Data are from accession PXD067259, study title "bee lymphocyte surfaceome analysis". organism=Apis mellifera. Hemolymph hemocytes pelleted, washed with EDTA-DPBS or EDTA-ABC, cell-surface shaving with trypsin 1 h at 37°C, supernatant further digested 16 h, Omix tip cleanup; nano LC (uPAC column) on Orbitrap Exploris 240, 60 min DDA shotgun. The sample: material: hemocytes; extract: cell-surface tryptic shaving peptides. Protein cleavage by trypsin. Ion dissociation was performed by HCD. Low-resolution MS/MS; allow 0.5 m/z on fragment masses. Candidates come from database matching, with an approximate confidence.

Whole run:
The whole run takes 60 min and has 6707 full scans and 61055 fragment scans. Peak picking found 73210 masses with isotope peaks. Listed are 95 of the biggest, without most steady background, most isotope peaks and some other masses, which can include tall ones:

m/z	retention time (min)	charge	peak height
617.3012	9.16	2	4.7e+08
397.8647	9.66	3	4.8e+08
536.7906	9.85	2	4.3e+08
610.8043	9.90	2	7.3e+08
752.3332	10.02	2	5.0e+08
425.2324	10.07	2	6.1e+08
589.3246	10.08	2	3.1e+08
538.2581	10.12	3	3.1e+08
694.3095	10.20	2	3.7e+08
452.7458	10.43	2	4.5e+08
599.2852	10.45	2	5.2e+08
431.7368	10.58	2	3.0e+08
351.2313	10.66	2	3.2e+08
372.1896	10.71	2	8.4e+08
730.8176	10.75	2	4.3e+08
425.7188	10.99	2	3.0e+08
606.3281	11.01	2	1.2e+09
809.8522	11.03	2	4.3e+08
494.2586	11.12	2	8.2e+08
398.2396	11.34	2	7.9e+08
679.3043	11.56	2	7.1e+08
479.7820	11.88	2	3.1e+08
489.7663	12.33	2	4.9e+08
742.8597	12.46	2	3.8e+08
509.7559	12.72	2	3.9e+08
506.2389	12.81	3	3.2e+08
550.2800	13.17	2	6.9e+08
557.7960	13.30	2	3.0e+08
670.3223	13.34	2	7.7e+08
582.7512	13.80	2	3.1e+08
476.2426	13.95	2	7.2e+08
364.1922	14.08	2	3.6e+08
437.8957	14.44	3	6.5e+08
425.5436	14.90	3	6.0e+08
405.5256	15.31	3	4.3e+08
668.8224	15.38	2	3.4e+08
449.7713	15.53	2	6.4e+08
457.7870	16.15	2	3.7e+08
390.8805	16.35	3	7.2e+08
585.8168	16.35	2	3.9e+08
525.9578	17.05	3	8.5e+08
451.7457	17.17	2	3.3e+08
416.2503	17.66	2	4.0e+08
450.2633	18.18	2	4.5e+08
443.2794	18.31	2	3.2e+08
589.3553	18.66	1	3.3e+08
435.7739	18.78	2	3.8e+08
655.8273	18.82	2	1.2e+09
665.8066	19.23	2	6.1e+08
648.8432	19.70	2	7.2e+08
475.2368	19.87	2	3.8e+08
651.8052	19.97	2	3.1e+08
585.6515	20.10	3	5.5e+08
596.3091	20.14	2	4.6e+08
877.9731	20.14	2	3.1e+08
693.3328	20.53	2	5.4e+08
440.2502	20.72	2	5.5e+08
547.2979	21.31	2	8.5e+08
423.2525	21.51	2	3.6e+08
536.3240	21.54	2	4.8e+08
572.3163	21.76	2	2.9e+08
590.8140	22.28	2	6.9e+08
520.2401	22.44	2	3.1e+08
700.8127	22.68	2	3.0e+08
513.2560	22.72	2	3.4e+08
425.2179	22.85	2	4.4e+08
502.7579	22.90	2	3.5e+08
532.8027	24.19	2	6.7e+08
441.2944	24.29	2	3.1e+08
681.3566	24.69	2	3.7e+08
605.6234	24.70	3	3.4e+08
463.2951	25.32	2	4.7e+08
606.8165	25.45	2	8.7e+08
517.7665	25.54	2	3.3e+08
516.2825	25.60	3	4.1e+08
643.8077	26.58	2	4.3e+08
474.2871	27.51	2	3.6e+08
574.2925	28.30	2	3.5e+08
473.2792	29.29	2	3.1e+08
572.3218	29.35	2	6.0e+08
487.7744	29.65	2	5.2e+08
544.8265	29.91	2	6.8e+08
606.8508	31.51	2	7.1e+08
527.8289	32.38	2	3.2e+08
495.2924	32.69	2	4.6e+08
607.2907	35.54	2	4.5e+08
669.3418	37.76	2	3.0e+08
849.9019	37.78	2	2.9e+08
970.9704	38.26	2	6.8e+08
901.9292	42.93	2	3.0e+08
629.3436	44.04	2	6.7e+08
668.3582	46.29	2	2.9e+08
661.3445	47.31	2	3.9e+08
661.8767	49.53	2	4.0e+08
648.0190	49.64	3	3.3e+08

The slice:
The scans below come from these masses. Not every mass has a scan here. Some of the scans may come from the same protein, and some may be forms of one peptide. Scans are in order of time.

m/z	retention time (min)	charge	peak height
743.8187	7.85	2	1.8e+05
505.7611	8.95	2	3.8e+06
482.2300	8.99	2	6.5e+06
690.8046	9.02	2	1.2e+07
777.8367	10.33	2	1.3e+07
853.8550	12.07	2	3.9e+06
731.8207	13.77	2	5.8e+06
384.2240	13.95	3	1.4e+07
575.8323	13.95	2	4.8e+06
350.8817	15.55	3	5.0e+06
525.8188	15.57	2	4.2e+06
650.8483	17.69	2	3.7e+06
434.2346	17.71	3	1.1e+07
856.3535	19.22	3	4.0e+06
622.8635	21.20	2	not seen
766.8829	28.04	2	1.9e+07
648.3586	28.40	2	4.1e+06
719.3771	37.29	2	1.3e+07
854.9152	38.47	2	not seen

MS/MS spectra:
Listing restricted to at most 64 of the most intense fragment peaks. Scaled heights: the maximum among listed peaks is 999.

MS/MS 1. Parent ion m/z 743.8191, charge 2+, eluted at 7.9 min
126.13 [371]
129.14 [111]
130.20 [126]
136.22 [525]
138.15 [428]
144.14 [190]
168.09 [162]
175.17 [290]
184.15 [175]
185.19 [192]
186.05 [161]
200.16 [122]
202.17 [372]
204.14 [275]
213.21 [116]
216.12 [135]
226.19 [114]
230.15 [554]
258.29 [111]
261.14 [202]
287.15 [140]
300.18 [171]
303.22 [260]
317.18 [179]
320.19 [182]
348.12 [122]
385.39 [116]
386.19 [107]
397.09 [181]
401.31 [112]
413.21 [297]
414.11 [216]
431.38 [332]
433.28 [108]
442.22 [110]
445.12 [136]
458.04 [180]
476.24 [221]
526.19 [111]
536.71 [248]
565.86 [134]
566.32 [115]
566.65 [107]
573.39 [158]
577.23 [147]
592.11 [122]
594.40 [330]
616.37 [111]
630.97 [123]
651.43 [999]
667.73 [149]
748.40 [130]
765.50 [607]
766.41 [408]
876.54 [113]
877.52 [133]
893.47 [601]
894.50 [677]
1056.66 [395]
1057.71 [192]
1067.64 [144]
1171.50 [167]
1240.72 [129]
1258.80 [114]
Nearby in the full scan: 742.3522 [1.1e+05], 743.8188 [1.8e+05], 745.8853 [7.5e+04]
Best candidate: NDSNYQNGYQQR (confidence 0.99)
From: Caprin homolog (409086, A0A7M7R323)
Assignments:
* 136.22 = immonium Y
* 175.17 = y1
* 202.17 = a2
* 213.21 = b2-NH3
* 230.15 = b2
* 300.18 = b3-NH3
* 303.22 = y2
* 317.18 = b3
* 413.21 = b4-H2O or y3-H2O
* 431.38 = y3 or b4
* 566.32 = a5
* 577.23 = b5-NH3
* 594.40 = y4 or b5
* 651.43 = y5
* 748.40 = y6-NH3
* 765.50 = y6
* 876.54 = y7-NH3 or b8-NH3
* 893.47 = y7 or b8
* 1056.66 = y8
* 1057.71 = y8 M+1
* 1240.72 = y10-NH3

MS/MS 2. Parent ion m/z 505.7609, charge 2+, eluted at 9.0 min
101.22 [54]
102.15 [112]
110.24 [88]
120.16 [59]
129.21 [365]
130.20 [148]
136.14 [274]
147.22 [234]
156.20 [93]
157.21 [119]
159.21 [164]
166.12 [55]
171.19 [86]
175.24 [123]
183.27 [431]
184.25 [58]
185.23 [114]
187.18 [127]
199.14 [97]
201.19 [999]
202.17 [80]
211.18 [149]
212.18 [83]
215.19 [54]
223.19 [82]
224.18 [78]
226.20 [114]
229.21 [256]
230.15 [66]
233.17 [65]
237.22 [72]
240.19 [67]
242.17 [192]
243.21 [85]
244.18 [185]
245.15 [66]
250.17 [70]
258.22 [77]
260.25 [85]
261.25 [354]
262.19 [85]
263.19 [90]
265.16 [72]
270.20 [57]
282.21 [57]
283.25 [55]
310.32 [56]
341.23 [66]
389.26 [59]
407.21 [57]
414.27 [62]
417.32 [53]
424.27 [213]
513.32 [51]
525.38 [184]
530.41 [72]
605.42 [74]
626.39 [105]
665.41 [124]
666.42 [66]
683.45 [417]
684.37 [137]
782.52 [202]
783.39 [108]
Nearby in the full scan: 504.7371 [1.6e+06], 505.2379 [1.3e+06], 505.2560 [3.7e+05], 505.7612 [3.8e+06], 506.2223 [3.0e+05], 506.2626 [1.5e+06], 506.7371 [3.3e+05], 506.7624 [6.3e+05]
Best candidate: EVVGTTYNK (confidence 0.99)
From: Caprin homolog (409086, A0A7M7R323)
Assignments:
* 102.15 = a1
* 129.21 = y1-H2O
* 136.14 = immonium Y
* 147.22 = y1
* 201.19 = a2
* 211.18 = b2-H2O
* 229.21 = b2
* 244.18 = y2-NH3
* 261.25 = y2
* 263.19 = y4(2+)
* 310.32 = b3-H2O
* 407.21 = y3-NH3
* 424.27 = y3
* 525.38 = y4
* 626.39 = y5
* 665.41 = y6-H2O
* 683.45 = y6
* 684.37 = y6 M+1
* 782.52 = y7
* 783.39 = y7 M+1

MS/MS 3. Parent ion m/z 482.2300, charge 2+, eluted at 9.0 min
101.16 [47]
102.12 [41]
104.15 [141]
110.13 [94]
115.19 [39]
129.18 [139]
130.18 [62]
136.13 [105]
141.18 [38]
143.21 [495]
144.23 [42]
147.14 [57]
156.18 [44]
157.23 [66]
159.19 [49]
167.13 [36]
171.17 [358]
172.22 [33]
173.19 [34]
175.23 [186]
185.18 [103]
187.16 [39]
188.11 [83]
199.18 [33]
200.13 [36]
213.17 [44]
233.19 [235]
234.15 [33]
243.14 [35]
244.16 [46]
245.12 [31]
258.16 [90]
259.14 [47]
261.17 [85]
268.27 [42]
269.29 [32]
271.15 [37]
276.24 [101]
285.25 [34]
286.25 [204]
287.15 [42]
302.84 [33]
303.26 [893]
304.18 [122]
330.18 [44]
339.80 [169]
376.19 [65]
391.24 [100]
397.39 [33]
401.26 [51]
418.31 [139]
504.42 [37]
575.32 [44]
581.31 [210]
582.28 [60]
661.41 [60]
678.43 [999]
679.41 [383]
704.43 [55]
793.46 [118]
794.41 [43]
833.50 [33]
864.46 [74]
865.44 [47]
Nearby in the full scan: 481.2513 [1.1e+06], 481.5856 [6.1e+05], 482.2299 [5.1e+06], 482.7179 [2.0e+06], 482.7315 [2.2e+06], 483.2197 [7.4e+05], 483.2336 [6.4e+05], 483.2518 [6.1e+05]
Best candidate: VADPYDQR (confidence 0.99)
From: Collagen alpha-1(IV) chain (LOC408552, A0A7M7R5C5)
Assignments:
* 136.13 = immonium Y
* 143.21 = a2
* 157.23 = y1-H2O
* 171.17 = b2
* 175.23 = y1
* 258.16 = a3
* 268.27 = b3-H2O
* 285.25 = y2-H2O
* 286.25 = b3
* 303.26 = y2
* 339.80 = y5(2+)
* 401.26 = y3-NH3
* 418.31 = y3
* 581.31 = y4
* 582.28 = y4 M+1
* 678.43 = y5
* 679.41 = y5 M+1
* 793.46 = y6
* 794.41 = y6 M+1
* 864.46 = y7
* 865.44 = y7 M+1

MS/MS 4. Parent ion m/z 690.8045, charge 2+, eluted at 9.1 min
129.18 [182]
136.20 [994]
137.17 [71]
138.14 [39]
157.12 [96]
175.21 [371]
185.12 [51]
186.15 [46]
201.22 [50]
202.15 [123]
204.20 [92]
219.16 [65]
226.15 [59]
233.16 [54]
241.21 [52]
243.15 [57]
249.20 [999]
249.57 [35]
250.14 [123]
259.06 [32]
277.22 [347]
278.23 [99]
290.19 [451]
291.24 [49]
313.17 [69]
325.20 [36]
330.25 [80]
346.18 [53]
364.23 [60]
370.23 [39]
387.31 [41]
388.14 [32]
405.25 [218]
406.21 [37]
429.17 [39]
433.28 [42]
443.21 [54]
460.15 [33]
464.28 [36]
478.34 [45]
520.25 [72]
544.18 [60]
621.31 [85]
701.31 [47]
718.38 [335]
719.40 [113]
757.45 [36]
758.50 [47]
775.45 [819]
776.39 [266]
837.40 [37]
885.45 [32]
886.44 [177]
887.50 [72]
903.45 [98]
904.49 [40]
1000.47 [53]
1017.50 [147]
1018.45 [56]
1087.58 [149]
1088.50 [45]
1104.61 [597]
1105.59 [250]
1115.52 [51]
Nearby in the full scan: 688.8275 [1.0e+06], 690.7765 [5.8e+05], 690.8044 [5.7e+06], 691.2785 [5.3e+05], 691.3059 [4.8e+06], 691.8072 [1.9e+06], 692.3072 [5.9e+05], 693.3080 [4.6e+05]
Best candidate: YLSNQGPTDDDR (confidence 0.99)
From: Collagen alpha-1(IV) chain (LOC408552, A0A7M7R5C5)
Assignments:
* 157.12 = y1-H2O
* 175.21 = y1
* 249.20 = a2
* 277.22 = b2
* 290.19 = y2
* 346.18 = b3-H2O
* 364.23 = b3
* 387.31 = y3-H2O
* 405.25 = y3
* 406.21 = y3 M+1
* 478.34 = b4
* 520.25 = y4
* 621.31 = y5
* 701.31 = y6-NH3
* 718.38 = y6
* 719.40 = y6 M+1
* 757.45 = y7-H2O
* 775.45 = y7
* 776.39 = y7 M+1
* 885.45 = y8-H2O
* 886.44 = y8-NH3
* 887.50 = y8-NH3 M+1
* 903.45 = y8
* 904.49 = y8 M+1
* 1000.47 = y9-NH3
* 1017.50 = y9
* 1018.45 = y9 M+1
* 1087.58 = y10-NH3
* 1088.50 = y10-NH3 M+1
* 1104.61 = y10
* 1105.59 = y10 M+1

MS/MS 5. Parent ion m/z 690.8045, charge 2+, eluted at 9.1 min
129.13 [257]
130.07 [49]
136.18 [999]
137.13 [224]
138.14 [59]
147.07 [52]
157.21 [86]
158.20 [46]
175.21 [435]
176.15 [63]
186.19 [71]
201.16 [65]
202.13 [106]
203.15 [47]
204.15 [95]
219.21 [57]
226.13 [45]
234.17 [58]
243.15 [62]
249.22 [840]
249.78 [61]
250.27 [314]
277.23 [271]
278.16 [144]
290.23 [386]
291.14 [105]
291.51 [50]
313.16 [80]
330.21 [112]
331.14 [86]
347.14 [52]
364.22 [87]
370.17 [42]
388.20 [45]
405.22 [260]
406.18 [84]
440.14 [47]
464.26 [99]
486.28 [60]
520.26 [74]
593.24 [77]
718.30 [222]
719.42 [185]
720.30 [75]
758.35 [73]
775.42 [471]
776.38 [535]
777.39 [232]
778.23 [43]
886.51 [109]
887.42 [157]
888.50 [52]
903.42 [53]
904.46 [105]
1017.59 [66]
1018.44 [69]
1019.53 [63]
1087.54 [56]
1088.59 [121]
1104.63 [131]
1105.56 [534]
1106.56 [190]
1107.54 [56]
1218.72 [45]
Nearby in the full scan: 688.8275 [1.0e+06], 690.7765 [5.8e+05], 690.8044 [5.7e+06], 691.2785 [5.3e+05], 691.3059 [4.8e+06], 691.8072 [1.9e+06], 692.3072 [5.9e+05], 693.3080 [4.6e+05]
Same precursor as scan 4 and at about the same time. The peaks in common include scan 4's y2, y3, y4, y6, y7, y8, y9 and y10.
Best candidate: YLSNQGPTDDDR (confidence 0.99)
From: Collagen alpha-1(IV) chain (LOC408552, A0A7M7R5C5)
Assignments:
* 157.21 = y1-H2O
* 175.21 = y1
* 249.22 = a2
* 277.23 = b2
* 290.23 = y2
* 364.22 = b3
* 405.22 = y3
* 406.18 = y3 M+1
* 520.26 = y4
* 718.30 = y6
* 758.35 = y7-NH3
* 775.42 = y7
* 886.51 = y8-NH3
* 903.42 = y8
* 1017.59 = y9
* 1087.54 = y10-NH3
* 1104.63 = y10

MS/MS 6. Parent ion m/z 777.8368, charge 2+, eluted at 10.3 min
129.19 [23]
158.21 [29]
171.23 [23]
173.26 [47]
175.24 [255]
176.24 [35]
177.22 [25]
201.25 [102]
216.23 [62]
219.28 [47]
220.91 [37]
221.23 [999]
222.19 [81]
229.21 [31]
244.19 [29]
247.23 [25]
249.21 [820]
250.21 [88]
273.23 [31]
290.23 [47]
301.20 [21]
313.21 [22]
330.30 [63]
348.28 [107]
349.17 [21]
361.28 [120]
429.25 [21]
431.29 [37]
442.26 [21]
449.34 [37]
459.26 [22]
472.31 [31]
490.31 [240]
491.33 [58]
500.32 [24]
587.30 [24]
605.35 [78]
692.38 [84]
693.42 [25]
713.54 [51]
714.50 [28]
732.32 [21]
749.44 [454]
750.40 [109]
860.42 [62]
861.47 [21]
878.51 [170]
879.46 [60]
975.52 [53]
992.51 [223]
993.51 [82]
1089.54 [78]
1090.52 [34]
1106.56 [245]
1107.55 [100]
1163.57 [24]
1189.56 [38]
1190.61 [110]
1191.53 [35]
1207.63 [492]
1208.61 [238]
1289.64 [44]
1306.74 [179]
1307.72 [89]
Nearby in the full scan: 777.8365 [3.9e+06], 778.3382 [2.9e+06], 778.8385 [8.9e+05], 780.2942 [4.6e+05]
Best candidate: TFVTNNEGSDEADR (confidence 0.99)
From: Collagen alpha-1(IV) chain (LOC408552, A0A7M7R5C5)
Assignments:
* 158.21 = y1-NH3
* 175.24 = y1
* 221.23 = a2
* 249.21 = b2
* 273.23 = y2-NH3
* 290.23 = y2
* 330.30 = b3-H2O
* 348.28 = b3
* 361.28 = y3
* 431.29 = b4-H2O
* 449.34 = b4
* 472.31 = y4-H2O
* 490.31 = y4
* 491.33 = y4 M+1
* 587.30 = y5-H2O
* 605.35 = y5
* 692.38 = y6
* 693.42 = y6 M+1
* 732.32 = y7-NH3
* 749.44 = y7
* 750.40 = y7 M+1
* 860.42 = y8-H2O
* 878.51 = y8
* 879.46 = y8 M+1
* 975.52 = y9-NH3
* 992.51 = y9
* 993.51 = y9 M+1
* 1089.54 = y10-NH3
* 1090.52 = y10-NH3 M+1
* 1106.56 = y10
* 1107.55 = y10 M+1
* 1189.56 = y11-H2O
* 1190.61 = y11-NH3
* 1191.53 = y11-NH3 M+1
* 1207.63 = y11
* 1208.61 = y11 M+1
* 1289.64 = y12-NH3
* 1306.74 = y12
* 1307.72 = y12 M+1

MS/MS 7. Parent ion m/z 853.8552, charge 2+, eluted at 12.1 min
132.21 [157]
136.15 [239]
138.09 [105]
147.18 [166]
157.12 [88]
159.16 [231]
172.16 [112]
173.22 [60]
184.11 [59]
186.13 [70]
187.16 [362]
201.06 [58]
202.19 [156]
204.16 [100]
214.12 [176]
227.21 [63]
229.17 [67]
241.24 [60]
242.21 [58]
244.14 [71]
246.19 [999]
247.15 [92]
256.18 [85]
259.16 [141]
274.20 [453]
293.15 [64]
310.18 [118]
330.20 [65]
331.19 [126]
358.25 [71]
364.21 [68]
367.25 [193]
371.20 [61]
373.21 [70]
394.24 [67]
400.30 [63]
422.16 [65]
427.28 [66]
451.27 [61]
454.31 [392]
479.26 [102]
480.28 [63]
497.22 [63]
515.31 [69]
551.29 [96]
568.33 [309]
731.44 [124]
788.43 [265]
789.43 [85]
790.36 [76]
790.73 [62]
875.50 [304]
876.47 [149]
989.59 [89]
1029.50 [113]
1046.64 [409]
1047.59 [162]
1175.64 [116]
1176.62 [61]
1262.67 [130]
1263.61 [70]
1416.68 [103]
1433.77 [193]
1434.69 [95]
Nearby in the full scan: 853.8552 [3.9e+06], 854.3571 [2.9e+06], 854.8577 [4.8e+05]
Best candidate: SWGNSEGNSGYNSGYK (confidence 0.99)
From: Caprin homolog (409086, A0A7M7R323)
Assignments:
* 136.15 = immonium Y
* 147.18 = y1
* 159.16 = immonium W
* 246.19 = a2
* 256.18 = b2-H2O
* 274.20 = b2
* 293.15 = y2-NH3
* 310.18 = y2
* 331.19 = b3
* 367.25 = y3
* 427.28 = b4-H2O
* 454.31 = y4
* 515.31 = b5-NH3
* 551.29 = y5-NH3
* 568.33 = y5
* 731.44 = y6
* 788.43 = y7
* 789.43 = y7 M+1
* 875.50 = y8
* 876.47 = y8 M+1
* 989.59 = y9
* 1029.50 = y10-NH3
* 1046.64 = y10
* 1047.59 = y10 M+1
* 1175.64 = y11
* 1176.62 = y11 M+1
* 1262.67 = y12
* 1263.61 = y12 M+1
* 1416.68 = y14-NH3
* 1433.77 = y14
* 1434.69 = y14 M+1

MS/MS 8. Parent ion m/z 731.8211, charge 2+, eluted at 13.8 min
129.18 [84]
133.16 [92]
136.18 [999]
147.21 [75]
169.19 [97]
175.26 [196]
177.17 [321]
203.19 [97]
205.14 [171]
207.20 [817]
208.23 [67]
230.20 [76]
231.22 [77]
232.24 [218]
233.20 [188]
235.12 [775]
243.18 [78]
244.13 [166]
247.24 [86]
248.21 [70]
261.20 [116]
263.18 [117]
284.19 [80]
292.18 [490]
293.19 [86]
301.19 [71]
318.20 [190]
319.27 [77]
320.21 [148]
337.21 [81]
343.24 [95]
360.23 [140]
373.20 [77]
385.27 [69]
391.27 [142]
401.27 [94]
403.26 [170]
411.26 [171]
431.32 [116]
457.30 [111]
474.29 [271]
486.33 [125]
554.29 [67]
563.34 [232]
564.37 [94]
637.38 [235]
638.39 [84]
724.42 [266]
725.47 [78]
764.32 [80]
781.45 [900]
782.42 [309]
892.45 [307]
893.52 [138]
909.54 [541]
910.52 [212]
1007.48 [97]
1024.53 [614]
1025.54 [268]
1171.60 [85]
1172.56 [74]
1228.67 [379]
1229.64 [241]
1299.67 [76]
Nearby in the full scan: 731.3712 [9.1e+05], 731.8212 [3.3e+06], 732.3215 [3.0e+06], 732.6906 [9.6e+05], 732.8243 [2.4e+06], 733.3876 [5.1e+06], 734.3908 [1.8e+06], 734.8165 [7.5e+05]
Best candidate: YAGFDQGSYNQGR (confidence 0.99)
From: Collagen alpha-1(IV) chain (LOC408552, A0A7M7R5C5)
Assignments:
* 175.26 = y1
* 207.20 = a2
* 232.24 = y2
* 235.12 = b2
* 292.18 = b3
* 343.24 = y3-NH3
* 360.23 = y3
* 391.27 = y7(2+)
* 411.26 = a4
* 457.30 = y4-NH3
* 474.29 = y4
* 554.29 = b5
* 637.38 = y5
* 638.39 = y5 M+1
* 724.42 = y6
* 725.47 = y6 M+1
* 764.32 = y7-NH3
* 781.45 = y7
* 782.42 = y7 M+1
* 892.45 = y8-NH3
* 893.52 = y8-NH3 M+1
* 909.54 = y8
* 910.52 = y8 M+1
* 1007.48 = y9-NH3
* 1024.53 = y9
* 1025.54 = y9 M+1
* 1171.60 = y10
* 1172.56 = y10 M+1
* 1228.67 = y11
* 1229.64 = y11 M+1
* 1299.67 = y12

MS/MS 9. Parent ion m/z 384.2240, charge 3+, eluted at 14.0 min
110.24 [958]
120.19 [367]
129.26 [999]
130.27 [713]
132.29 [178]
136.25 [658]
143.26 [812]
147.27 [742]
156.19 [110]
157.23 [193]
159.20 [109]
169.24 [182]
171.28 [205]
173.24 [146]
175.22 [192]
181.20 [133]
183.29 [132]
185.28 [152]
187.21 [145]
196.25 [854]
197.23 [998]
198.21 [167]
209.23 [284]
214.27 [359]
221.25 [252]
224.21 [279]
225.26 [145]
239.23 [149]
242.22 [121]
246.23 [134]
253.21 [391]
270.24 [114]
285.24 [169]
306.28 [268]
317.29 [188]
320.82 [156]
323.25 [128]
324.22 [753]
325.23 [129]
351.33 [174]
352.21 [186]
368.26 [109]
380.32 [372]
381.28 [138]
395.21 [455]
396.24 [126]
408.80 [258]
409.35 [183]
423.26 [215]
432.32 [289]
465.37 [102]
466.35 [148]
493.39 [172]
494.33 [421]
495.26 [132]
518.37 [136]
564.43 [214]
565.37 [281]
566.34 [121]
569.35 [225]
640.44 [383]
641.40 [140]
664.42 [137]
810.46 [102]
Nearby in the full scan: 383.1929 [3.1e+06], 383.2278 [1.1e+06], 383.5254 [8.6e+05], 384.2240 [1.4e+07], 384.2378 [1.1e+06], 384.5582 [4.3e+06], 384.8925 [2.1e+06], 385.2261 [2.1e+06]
Best candidate: QIVGIAHDAVK (confidence 0.99)
From: Caprin homolog (409086, A0A7M7R323)
Assignments:
* 110.24 = immonium H
* 129.26 = y1-H2O
* 147.27 = y1
* 214.27 = a2
* 224.21 = b2-H2O
* 242.22 = b2
* 246.23 = y2
* 285.24 = y5(2+)
* 317.29 = y3
* 320.82 = y6(2+)
* 323.25 = b3-H2O
* 380.32 = b4-H2O
* 381.28 = b4-H2O M+1
* 432.32 = y4
* 569.35 = y5
* 640.44 = y6
* 641.40 = y6 M+1
* 810.46 = y8

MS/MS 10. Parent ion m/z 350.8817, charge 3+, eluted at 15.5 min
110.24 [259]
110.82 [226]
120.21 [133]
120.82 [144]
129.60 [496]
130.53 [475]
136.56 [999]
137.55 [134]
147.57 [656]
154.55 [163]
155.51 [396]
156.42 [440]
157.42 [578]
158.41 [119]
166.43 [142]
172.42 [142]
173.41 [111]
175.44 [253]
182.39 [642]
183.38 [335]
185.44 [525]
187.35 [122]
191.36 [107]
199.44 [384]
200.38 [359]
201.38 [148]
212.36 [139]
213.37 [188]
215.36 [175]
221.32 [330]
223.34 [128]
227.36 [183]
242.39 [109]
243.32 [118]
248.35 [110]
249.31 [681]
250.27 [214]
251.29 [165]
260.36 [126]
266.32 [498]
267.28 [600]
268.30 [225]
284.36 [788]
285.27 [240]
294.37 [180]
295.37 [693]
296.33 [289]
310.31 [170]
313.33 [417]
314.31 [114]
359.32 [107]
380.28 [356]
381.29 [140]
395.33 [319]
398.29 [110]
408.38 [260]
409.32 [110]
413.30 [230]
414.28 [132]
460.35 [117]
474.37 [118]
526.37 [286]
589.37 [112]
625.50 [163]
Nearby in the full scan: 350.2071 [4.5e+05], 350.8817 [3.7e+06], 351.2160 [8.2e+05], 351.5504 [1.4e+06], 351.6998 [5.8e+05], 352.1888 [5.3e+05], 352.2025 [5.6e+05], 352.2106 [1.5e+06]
Best candidate: QAIIVIEHK (confidence 0.99)
From: Caprin homolog (409086, A0A7M7R323)
Assignments:
* 110.24 = immonium H
* 266.32 = y2-H2O
* 284.36 = y2
* 313.33 = b3 or y5(2+)
* 413.30 = y3
* 526.37 = y4
* 625.50 = y5

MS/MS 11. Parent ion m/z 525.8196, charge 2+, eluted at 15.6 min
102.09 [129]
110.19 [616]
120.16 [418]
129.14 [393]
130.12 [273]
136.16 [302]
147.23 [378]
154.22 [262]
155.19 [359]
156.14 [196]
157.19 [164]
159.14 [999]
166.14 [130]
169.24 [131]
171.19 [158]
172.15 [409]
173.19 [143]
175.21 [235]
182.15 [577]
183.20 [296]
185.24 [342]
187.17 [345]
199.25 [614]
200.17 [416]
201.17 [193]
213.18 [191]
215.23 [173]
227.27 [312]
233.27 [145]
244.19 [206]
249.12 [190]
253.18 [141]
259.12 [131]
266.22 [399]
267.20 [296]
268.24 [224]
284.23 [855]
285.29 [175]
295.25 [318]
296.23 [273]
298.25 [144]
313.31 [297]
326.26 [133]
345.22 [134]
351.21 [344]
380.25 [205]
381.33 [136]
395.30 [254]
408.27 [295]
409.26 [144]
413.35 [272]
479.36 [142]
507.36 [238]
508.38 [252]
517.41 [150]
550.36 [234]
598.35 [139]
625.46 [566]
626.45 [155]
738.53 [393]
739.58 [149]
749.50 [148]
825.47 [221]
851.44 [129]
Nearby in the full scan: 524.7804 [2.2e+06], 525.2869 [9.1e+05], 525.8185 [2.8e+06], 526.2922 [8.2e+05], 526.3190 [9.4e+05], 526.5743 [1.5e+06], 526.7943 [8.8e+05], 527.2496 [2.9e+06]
Same neutral mass as scan 10, at another charge and at about the same time. The peaks in common include that scan's y2, y3 and y5.
Best candidate: QAIIVIEHK (confidence 0.99)
From: Caprin homolog (409086, A0A7M7R323)
Assignments:
* 110.19 = immonium H
* 129.14 = y1-H2O
* 147.23 = y1
* 172.15 = a2
* 182.15 = b2-H2O
* 266.22 = y2-H2O
* 284.23 = y2
* 295.25 = b3-H2O
* 313.31 = b3
* 395.30 = y3-H2O
* 408.27 = b4-H2O
* 413.35 = y3
* 507.36 = b5-H2O
* 508.38 = b5-NH3 or y4-H2O
* 625.46 = y5
* 626.45 = y5 M+1
* 738.53 = y6
* 739.58 = y6 M+1
* 749.50 = b7-H2O

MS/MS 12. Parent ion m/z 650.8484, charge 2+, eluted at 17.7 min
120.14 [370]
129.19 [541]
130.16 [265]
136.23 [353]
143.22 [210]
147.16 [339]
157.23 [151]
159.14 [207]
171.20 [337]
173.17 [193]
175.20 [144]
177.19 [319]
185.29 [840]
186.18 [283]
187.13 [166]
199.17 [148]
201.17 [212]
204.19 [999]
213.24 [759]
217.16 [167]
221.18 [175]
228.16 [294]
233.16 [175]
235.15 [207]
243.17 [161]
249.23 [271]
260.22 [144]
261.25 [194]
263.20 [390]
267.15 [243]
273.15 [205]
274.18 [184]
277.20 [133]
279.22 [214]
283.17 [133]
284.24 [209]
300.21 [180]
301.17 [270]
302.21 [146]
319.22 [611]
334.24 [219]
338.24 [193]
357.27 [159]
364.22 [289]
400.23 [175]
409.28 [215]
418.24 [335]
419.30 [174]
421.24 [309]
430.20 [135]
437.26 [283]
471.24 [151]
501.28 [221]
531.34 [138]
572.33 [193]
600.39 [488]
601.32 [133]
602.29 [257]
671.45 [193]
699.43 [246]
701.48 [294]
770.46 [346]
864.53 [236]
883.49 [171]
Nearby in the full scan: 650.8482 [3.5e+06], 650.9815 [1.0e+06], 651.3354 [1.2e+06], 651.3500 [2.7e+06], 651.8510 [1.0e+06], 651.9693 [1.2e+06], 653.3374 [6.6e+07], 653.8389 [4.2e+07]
Best candidate: VAEHYVAIVDGK (confidence 0.99)
From: Caprin homolog (409086, A0A7M7R323)
Assignments:
* 129.19 = y1-H2O
* 136.23 = immonium Y
* 143.22 = a2
* 147.16 = y1
* 171.20 = b2
* 204.19 = y2
* 300.21 = b3
* 301.17 = y3-H2O
* 319.22 = y3
* 400.23 = y4-H2O
* 409.28 = a4
* 418.24 = y4
* 437.26 = b4
* 501.28 = y9(2+)
* 531.34 = y5
* 572.33 = a5
* 600.39 = b5
* 601.32 = b5 M+1
* 602.29 = y6
* 671.45 = a6
* 699.43 = b6
* 701.48 = y7
* 770.46 = b7
* 864.53 = y8
* 883.49 = b8

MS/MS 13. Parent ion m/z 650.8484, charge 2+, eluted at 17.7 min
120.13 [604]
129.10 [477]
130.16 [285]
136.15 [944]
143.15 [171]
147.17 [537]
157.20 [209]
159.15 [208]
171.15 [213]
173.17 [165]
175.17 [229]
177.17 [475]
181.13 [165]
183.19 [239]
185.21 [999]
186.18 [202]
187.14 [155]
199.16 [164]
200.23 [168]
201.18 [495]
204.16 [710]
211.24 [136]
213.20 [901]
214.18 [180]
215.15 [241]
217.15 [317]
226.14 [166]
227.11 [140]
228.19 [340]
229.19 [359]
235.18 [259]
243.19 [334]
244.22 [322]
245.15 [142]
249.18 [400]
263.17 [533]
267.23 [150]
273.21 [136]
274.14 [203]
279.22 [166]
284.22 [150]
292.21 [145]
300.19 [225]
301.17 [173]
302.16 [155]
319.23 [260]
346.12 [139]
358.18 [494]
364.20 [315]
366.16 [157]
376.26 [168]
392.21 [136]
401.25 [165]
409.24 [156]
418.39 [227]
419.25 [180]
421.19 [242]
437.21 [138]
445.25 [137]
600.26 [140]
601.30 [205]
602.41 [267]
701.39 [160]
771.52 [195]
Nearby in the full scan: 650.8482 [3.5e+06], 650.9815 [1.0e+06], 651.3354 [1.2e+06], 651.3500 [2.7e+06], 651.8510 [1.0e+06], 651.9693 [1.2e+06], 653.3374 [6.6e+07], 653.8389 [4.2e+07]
Same precursor as scan 12 and at about the same time. Recurring here: that scan's b4, b5, y1, y2, y3, y4, y6 and y7.
Best candidate: VAEHYVAIVDGK (confidence 0.99)
From: Caprin homolog (409086, A0A7M7R323)
Assignments:
* 129.10 = y1-H2O
* 136.15 = immonium Y
* 143.15 = a2
* 147.17 = y1
* 171.15 = b2
* 204.16 = y2
* 300.19 = b3
* 319.23 = y3
* 401.25 = y4-NH3
* 409.24 = a4
* 418.39 = y4
* 437.21 = b4
* 600.26 = b5
* 602.41 = y6
* 701.39 = y7

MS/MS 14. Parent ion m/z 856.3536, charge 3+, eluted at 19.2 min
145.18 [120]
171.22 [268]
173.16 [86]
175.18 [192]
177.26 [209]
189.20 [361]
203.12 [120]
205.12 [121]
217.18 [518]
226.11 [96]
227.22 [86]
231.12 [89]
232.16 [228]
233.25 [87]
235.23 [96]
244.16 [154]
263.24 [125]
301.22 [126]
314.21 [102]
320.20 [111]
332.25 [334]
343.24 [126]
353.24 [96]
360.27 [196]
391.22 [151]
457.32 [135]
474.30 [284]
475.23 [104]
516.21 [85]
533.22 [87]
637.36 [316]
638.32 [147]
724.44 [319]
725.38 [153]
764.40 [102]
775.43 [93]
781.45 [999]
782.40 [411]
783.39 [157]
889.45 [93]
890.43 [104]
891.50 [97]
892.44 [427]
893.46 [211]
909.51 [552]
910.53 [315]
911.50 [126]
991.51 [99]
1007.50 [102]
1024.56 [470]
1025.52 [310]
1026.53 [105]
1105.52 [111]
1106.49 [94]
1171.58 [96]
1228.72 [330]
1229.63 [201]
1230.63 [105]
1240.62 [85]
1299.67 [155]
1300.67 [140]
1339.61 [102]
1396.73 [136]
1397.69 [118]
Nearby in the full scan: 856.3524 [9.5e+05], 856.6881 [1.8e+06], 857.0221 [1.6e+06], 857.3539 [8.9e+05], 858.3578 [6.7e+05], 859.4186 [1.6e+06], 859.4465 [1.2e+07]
Compared with scan 8, the neutral mass is about 1104.41 Da heavier. The peaks in common include that scan's y5, y6, y7, y8, y9, y10, y11 and y12. Moved by the same mass: that scan's b2 to 1339.61 (b13 here), b3 to 1396.73 (b14 here).
Best candidate: TDDSGGGYHTNYAGFDQGSYNQGR (confidence 0.99)
From: Collagen alpha-1(IV) chain (LOC408552, A0A7M7R5C5)
Assignments:
* 175.18 = y1
* 189.20 = a2
* 217.18 = b2
* 232.16 = y2
* 314.21 = b3-H2O
* 332.25 = b3
* 343.24 = y3-NH3
* 360.27 = y3
* 391.22 = a4 or y7(2+)
* 457.32 = y4-NH3
* 474.30 = y4
* 475.23 = y4 M+1
* 533.22 = b6
* 637.36 = y5
* 638.32 = y5 M+1
* 724.44 = y6
* 764.40 = y7-NH3
* 781.45 = y7
* 782.40 = y7 M+1
* 890.43 = b9
* 892.44 = y8-NH3
* 893.46 = y8-NH3 M+1
* 909.51 = y8
* 910.53 = y8 M+1
* 991.51 = b10
* 1007.50 = y9-NH3
* 1024.56 = y9
* 1025.52 = y9 M+1
* 1105.52 = b11
* 1106.49 = b11 M+1
* 1171.58 = y10
* 1228.72 = y11
* 1229.63 = y11 M+1
* 1299.67 = y12
* 1300.67 = y12 M+1
* 1339.61 = b13
* 1396.73 = b14
* 1397.69 = b14 M+1

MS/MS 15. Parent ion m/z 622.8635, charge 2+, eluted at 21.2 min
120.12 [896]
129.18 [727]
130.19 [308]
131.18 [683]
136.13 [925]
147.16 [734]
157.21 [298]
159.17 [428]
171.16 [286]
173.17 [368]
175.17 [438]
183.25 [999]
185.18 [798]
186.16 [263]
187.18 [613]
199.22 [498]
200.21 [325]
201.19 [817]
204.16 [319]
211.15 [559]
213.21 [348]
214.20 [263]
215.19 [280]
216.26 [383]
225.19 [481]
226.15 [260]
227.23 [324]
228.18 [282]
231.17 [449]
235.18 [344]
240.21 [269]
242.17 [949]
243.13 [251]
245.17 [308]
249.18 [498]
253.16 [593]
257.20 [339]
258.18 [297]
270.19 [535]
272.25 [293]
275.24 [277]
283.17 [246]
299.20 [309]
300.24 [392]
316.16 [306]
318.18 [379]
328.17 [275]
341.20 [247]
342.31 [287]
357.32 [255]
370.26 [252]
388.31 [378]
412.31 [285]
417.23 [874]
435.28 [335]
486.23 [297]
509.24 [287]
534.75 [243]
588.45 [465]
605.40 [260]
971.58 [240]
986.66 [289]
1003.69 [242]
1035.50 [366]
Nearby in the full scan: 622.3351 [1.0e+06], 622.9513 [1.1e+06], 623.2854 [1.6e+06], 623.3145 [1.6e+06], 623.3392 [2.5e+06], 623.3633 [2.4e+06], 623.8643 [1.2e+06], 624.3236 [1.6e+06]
Best candidate: LQQSTVSLLQK (confidence 0.90)
From: Copper transport protein (411403, A0A7M7R5G8)
Assignments:
* 129.18 = y1-H2O
* 147.16 = y1
* 225.19 = b2-NH3
* 242.17 = b2
* 257.20 = y2-H2O
* 275.24 = y2
* 342.31 = a3
* 370.26 = b3
* 388.31 = y3
* 588.45 = y5
* 986.66 = y9-NH3
* 1003.69 = y9

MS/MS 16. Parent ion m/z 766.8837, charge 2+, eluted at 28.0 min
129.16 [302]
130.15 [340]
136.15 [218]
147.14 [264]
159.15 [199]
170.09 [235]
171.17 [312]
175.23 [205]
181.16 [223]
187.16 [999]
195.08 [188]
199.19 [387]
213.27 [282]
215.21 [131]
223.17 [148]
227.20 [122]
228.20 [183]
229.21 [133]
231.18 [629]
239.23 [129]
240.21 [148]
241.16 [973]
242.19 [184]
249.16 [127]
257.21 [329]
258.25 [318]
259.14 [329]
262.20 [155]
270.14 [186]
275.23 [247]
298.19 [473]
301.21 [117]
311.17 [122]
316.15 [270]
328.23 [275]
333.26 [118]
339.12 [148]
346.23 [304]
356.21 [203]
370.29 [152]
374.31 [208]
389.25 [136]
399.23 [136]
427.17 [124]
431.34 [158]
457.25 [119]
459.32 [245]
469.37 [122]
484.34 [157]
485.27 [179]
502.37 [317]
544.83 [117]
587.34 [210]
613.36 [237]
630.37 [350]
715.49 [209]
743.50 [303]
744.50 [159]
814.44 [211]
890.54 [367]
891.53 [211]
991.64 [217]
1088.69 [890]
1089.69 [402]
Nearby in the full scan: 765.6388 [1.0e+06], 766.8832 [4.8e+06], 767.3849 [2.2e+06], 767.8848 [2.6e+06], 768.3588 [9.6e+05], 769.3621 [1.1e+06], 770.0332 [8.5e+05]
Best candidate: EEGEPTFLQQVQK (confidence 0.99)
From: Caprin homolog (409086, A0A7M7R323)
Assignments:
* 129.16 = y1-H2O
* 130.15 = y1-NH3
* 147.14 = y1
* 231.18 = a2
* 241.16 = b2-H2O
* 257.21 = y2-H2O
* 259.14 = b2
* 275.23 = y2
* 298.19 = b3-H2O
* 316.15 = b3
* 356.21 = y3-H2O
* 374.31 = y3
* 427.17 = b4-H2O
* 484.34 = y4-H2O
* 502.37 = y4
* 544.83 = y9(2+)
* 613.36 = y5-NH3
* 630.37 = y5
* 743.50 = y6
* 744.50 = y6 M+1
* 890.54 = y7
* 891.53 = y7 M+1
* 991.64 = y8
* 1088.69 = y9
* 1089.69 = y9 M+1

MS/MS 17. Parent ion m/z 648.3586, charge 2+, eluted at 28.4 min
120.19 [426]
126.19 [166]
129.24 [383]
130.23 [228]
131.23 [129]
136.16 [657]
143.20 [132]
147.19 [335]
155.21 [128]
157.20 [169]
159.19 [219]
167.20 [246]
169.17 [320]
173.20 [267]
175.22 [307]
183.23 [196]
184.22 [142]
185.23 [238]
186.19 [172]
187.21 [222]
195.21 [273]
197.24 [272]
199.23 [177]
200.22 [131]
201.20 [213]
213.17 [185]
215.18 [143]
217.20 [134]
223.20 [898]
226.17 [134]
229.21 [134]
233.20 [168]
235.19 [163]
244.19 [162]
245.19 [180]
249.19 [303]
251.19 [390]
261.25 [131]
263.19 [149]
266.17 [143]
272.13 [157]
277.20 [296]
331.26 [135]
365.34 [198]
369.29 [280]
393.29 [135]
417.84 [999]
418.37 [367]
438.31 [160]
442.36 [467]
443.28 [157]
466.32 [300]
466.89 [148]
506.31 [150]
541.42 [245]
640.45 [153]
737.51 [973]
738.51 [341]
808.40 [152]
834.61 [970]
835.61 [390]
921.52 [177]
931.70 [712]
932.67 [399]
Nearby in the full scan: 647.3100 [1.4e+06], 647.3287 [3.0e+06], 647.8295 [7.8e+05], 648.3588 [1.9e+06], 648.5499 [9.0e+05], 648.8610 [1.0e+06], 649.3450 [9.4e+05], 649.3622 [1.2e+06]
Best candidate: SYNPPPVVPLGR (confidence 0.99)
From: Collagen alpha-1(IV) chain (LOC408552, A0A7M7R5C5)
Assignments:
* 136.16 = immonium Y
* 157.20 = y1-H2O
* 175.22 = y1
* 215.18 = y2-NH3
* 223.20 = a2
* 233.20 = b2-H2O
* 251.19 = b2
* 365.34 = b3
* 369.29 = y7(2+)
* 417.84 = y8(2+)
* 442.36 = y4
* 443.28 = y4 M+1
* 466.32 = y9(2+)
* 541.42 = y5
* 640.45 = y6
* 737.51 = y7
* 738.51 = y7 M+1
* 834.61 = y8
* 835.61 = y8 M+1
* 931.70 = y9
* 932.67 = y9 M+1

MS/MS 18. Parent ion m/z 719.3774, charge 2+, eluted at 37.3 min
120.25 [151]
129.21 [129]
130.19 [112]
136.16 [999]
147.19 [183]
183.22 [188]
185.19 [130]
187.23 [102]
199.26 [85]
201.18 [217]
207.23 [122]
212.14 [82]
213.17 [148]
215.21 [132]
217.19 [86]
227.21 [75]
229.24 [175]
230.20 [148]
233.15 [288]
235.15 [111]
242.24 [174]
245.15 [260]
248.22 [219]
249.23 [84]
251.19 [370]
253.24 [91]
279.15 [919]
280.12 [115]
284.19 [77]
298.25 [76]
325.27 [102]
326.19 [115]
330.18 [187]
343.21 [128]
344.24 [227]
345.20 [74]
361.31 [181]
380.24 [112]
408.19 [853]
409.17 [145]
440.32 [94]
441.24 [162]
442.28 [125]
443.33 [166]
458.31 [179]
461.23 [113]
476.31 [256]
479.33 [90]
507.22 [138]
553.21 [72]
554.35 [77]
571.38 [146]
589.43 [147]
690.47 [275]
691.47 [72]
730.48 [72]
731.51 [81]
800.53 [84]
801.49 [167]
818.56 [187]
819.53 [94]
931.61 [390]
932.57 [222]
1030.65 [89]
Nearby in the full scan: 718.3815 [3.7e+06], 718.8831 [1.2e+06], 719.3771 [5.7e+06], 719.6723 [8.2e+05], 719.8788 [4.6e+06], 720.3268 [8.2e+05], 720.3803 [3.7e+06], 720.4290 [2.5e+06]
Best candidate: YDEVLQTLDITK (confidence 0.99)
From: Caprin homolog (409086, A0A7M7R323)
Assignments:
* 129.21 = y1-H2O
* 147.19 = y1
* 248.22 = y2
* 251.19 = a2
* 279.15 = b2
* 344.24 = y3-NH3
* 361.31 = y3
* 380.24 = a3
* 408.19 = b3
* 409.17 = b3 M+1
* 458.31 = y4-H2O
* 476.31 = y4
* 479.33 = a4
* 507.22 = b4
* 571.38 = y5-H2O or y10-H2O(2+)
* 589.43 = y5
* 690.47 = y6
* 691.47 = y6 M+1
* 730.48 = b6-H2O
* 800.53 = y7-H2O
* 801.49 = y7-NH3
* 818.56 = y7
* 819.53 = y7 M+1
* 931.61 = y8
* 932.57 = y8 M+1
* 1030.65 = y9

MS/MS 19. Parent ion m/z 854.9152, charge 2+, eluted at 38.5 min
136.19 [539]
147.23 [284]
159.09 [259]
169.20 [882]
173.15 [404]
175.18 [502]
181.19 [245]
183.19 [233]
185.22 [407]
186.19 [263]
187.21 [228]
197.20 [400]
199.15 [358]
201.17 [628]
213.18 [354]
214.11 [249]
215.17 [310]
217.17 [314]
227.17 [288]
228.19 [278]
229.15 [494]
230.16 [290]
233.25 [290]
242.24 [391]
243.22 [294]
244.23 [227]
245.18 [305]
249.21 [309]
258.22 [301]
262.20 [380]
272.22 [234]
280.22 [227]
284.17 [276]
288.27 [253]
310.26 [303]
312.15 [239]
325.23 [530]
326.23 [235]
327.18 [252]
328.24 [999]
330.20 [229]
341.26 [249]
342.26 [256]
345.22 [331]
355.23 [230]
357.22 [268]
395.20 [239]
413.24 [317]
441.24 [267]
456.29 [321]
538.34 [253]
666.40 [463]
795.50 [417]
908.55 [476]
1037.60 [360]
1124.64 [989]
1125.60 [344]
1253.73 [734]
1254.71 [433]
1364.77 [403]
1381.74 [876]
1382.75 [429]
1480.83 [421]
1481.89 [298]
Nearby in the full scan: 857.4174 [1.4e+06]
Best candidate: MPVQESEIEQYISR (confidence 0.99)
From: Collagen alpha-1(IV) chain (LOC408552, A0A7M7R5C5)
Assignments:
* 136.19 = immonium Y
* 175.18 = y1
* 201.17 = a2
* 229.15 = b2
* 262.20 = y2
* 310.26 = b3-H2O
* 328.24 = b3
* 357.22 = y3-H2O
* 456.29 = b4
* 538.34 = y4
* 666.40 = y5
* 795.50 = y6
* 908.55 = y7
* 1037.60 = y8
* 1124.64 = y9
* 1125.60 = y9 M+1
* 1253.73 = y10
* 1254.71 = y10 M+1
* 1381.74 = y11
* 1382.75 = y11 M+1
* 1480.83 = y12
* 1481.89 = y12 M+1

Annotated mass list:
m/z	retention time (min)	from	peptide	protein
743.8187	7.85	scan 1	NDSNYQNGYQQR	Caprin homolog (A0A7M7R323)
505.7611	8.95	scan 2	EVVGTTYNK	Caprin homolog (A0A7M7R323)
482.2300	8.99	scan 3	VADPYDQR	Collagen alpha-1(IV) chain (A0A7M7R5C5)
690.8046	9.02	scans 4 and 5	YLSNQGPTDDDR	Collagen alpha-1(IV) chain (A0A7M7R5C5)
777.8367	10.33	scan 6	TFVTNNEGSDEADR	Collagen alpha-1(IV) chain (A0A7M7R5C5)
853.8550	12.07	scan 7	SWGNSEGNSGYNSGYK	Caprin homolog (A0A7M7R323)
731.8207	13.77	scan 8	YAGFDQGSYNQGR	Collagen alpha-1(IV) chain (A0A7M7R5C5)
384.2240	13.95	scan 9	QIVGIAHDAVK	Caprin homolog (A0A7M7R323)
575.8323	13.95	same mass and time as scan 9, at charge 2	QIVGIAHDAVK	Caprin homolog (A0A7M7R323)
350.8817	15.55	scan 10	QAIIVIEHK	Caprin homolog (A0A7M7R323)
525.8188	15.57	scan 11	QAIIVIEHK	Caprin homolog (A0A7M7R323)
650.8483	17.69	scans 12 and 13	VAEHYVAIVDGK	Caprin homolog (A0A7M7R323)
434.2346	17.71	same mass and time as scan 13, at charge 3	VAEHYVAIVDGK	Caprin homolog (A0A7M7R323)
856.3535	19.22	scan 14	TDDSGGGYHTNYAGFDQGSYNQGR	Collagen alpha-1(IV) chain (A0A7M7R5C5)
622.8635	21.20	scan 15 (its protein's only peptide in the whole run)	LQQSTVSLLQK	Copper transport protein (A0A7M7R5G8) (rests on one peptide)
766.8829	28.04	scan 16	EEGEPTFLQQVQK	Caprin homolog (A0A7M7R323)
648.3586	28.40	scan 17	SYNPPPVVPLGR	Collagen alpha-1(IV) chain (A0A7M7R5C5)
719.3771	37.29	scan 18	YDEVLQTLDITK	Caprin homolog (A0A7M7R323)
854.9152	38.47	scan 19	MPVQESEIEQYISR	Collagen alpha-1(IV) chain (A0A7M7R5C5)

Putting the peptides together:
- Scans 1, 2, 7, 9, 10, 11, 12, 13, 16 and 18: 8 peptides of Caprin homolog (409086, A0A7M7R323). These scans cover residues 22-30, 65-76, 81-91, 166-190, 193-201 and 596-623 of its 668 residues.
- Scans 3, 4, 5, 6, 8, 14, 17 and 19: 7 peptides of Collagen alpha-1(IV) chain (LOC408552, A0A7M7R5C5). These scans cover residues 29-40, 61-74, 76-87, 94-117, 171-178 and 1793-1806 of its 1929 residues.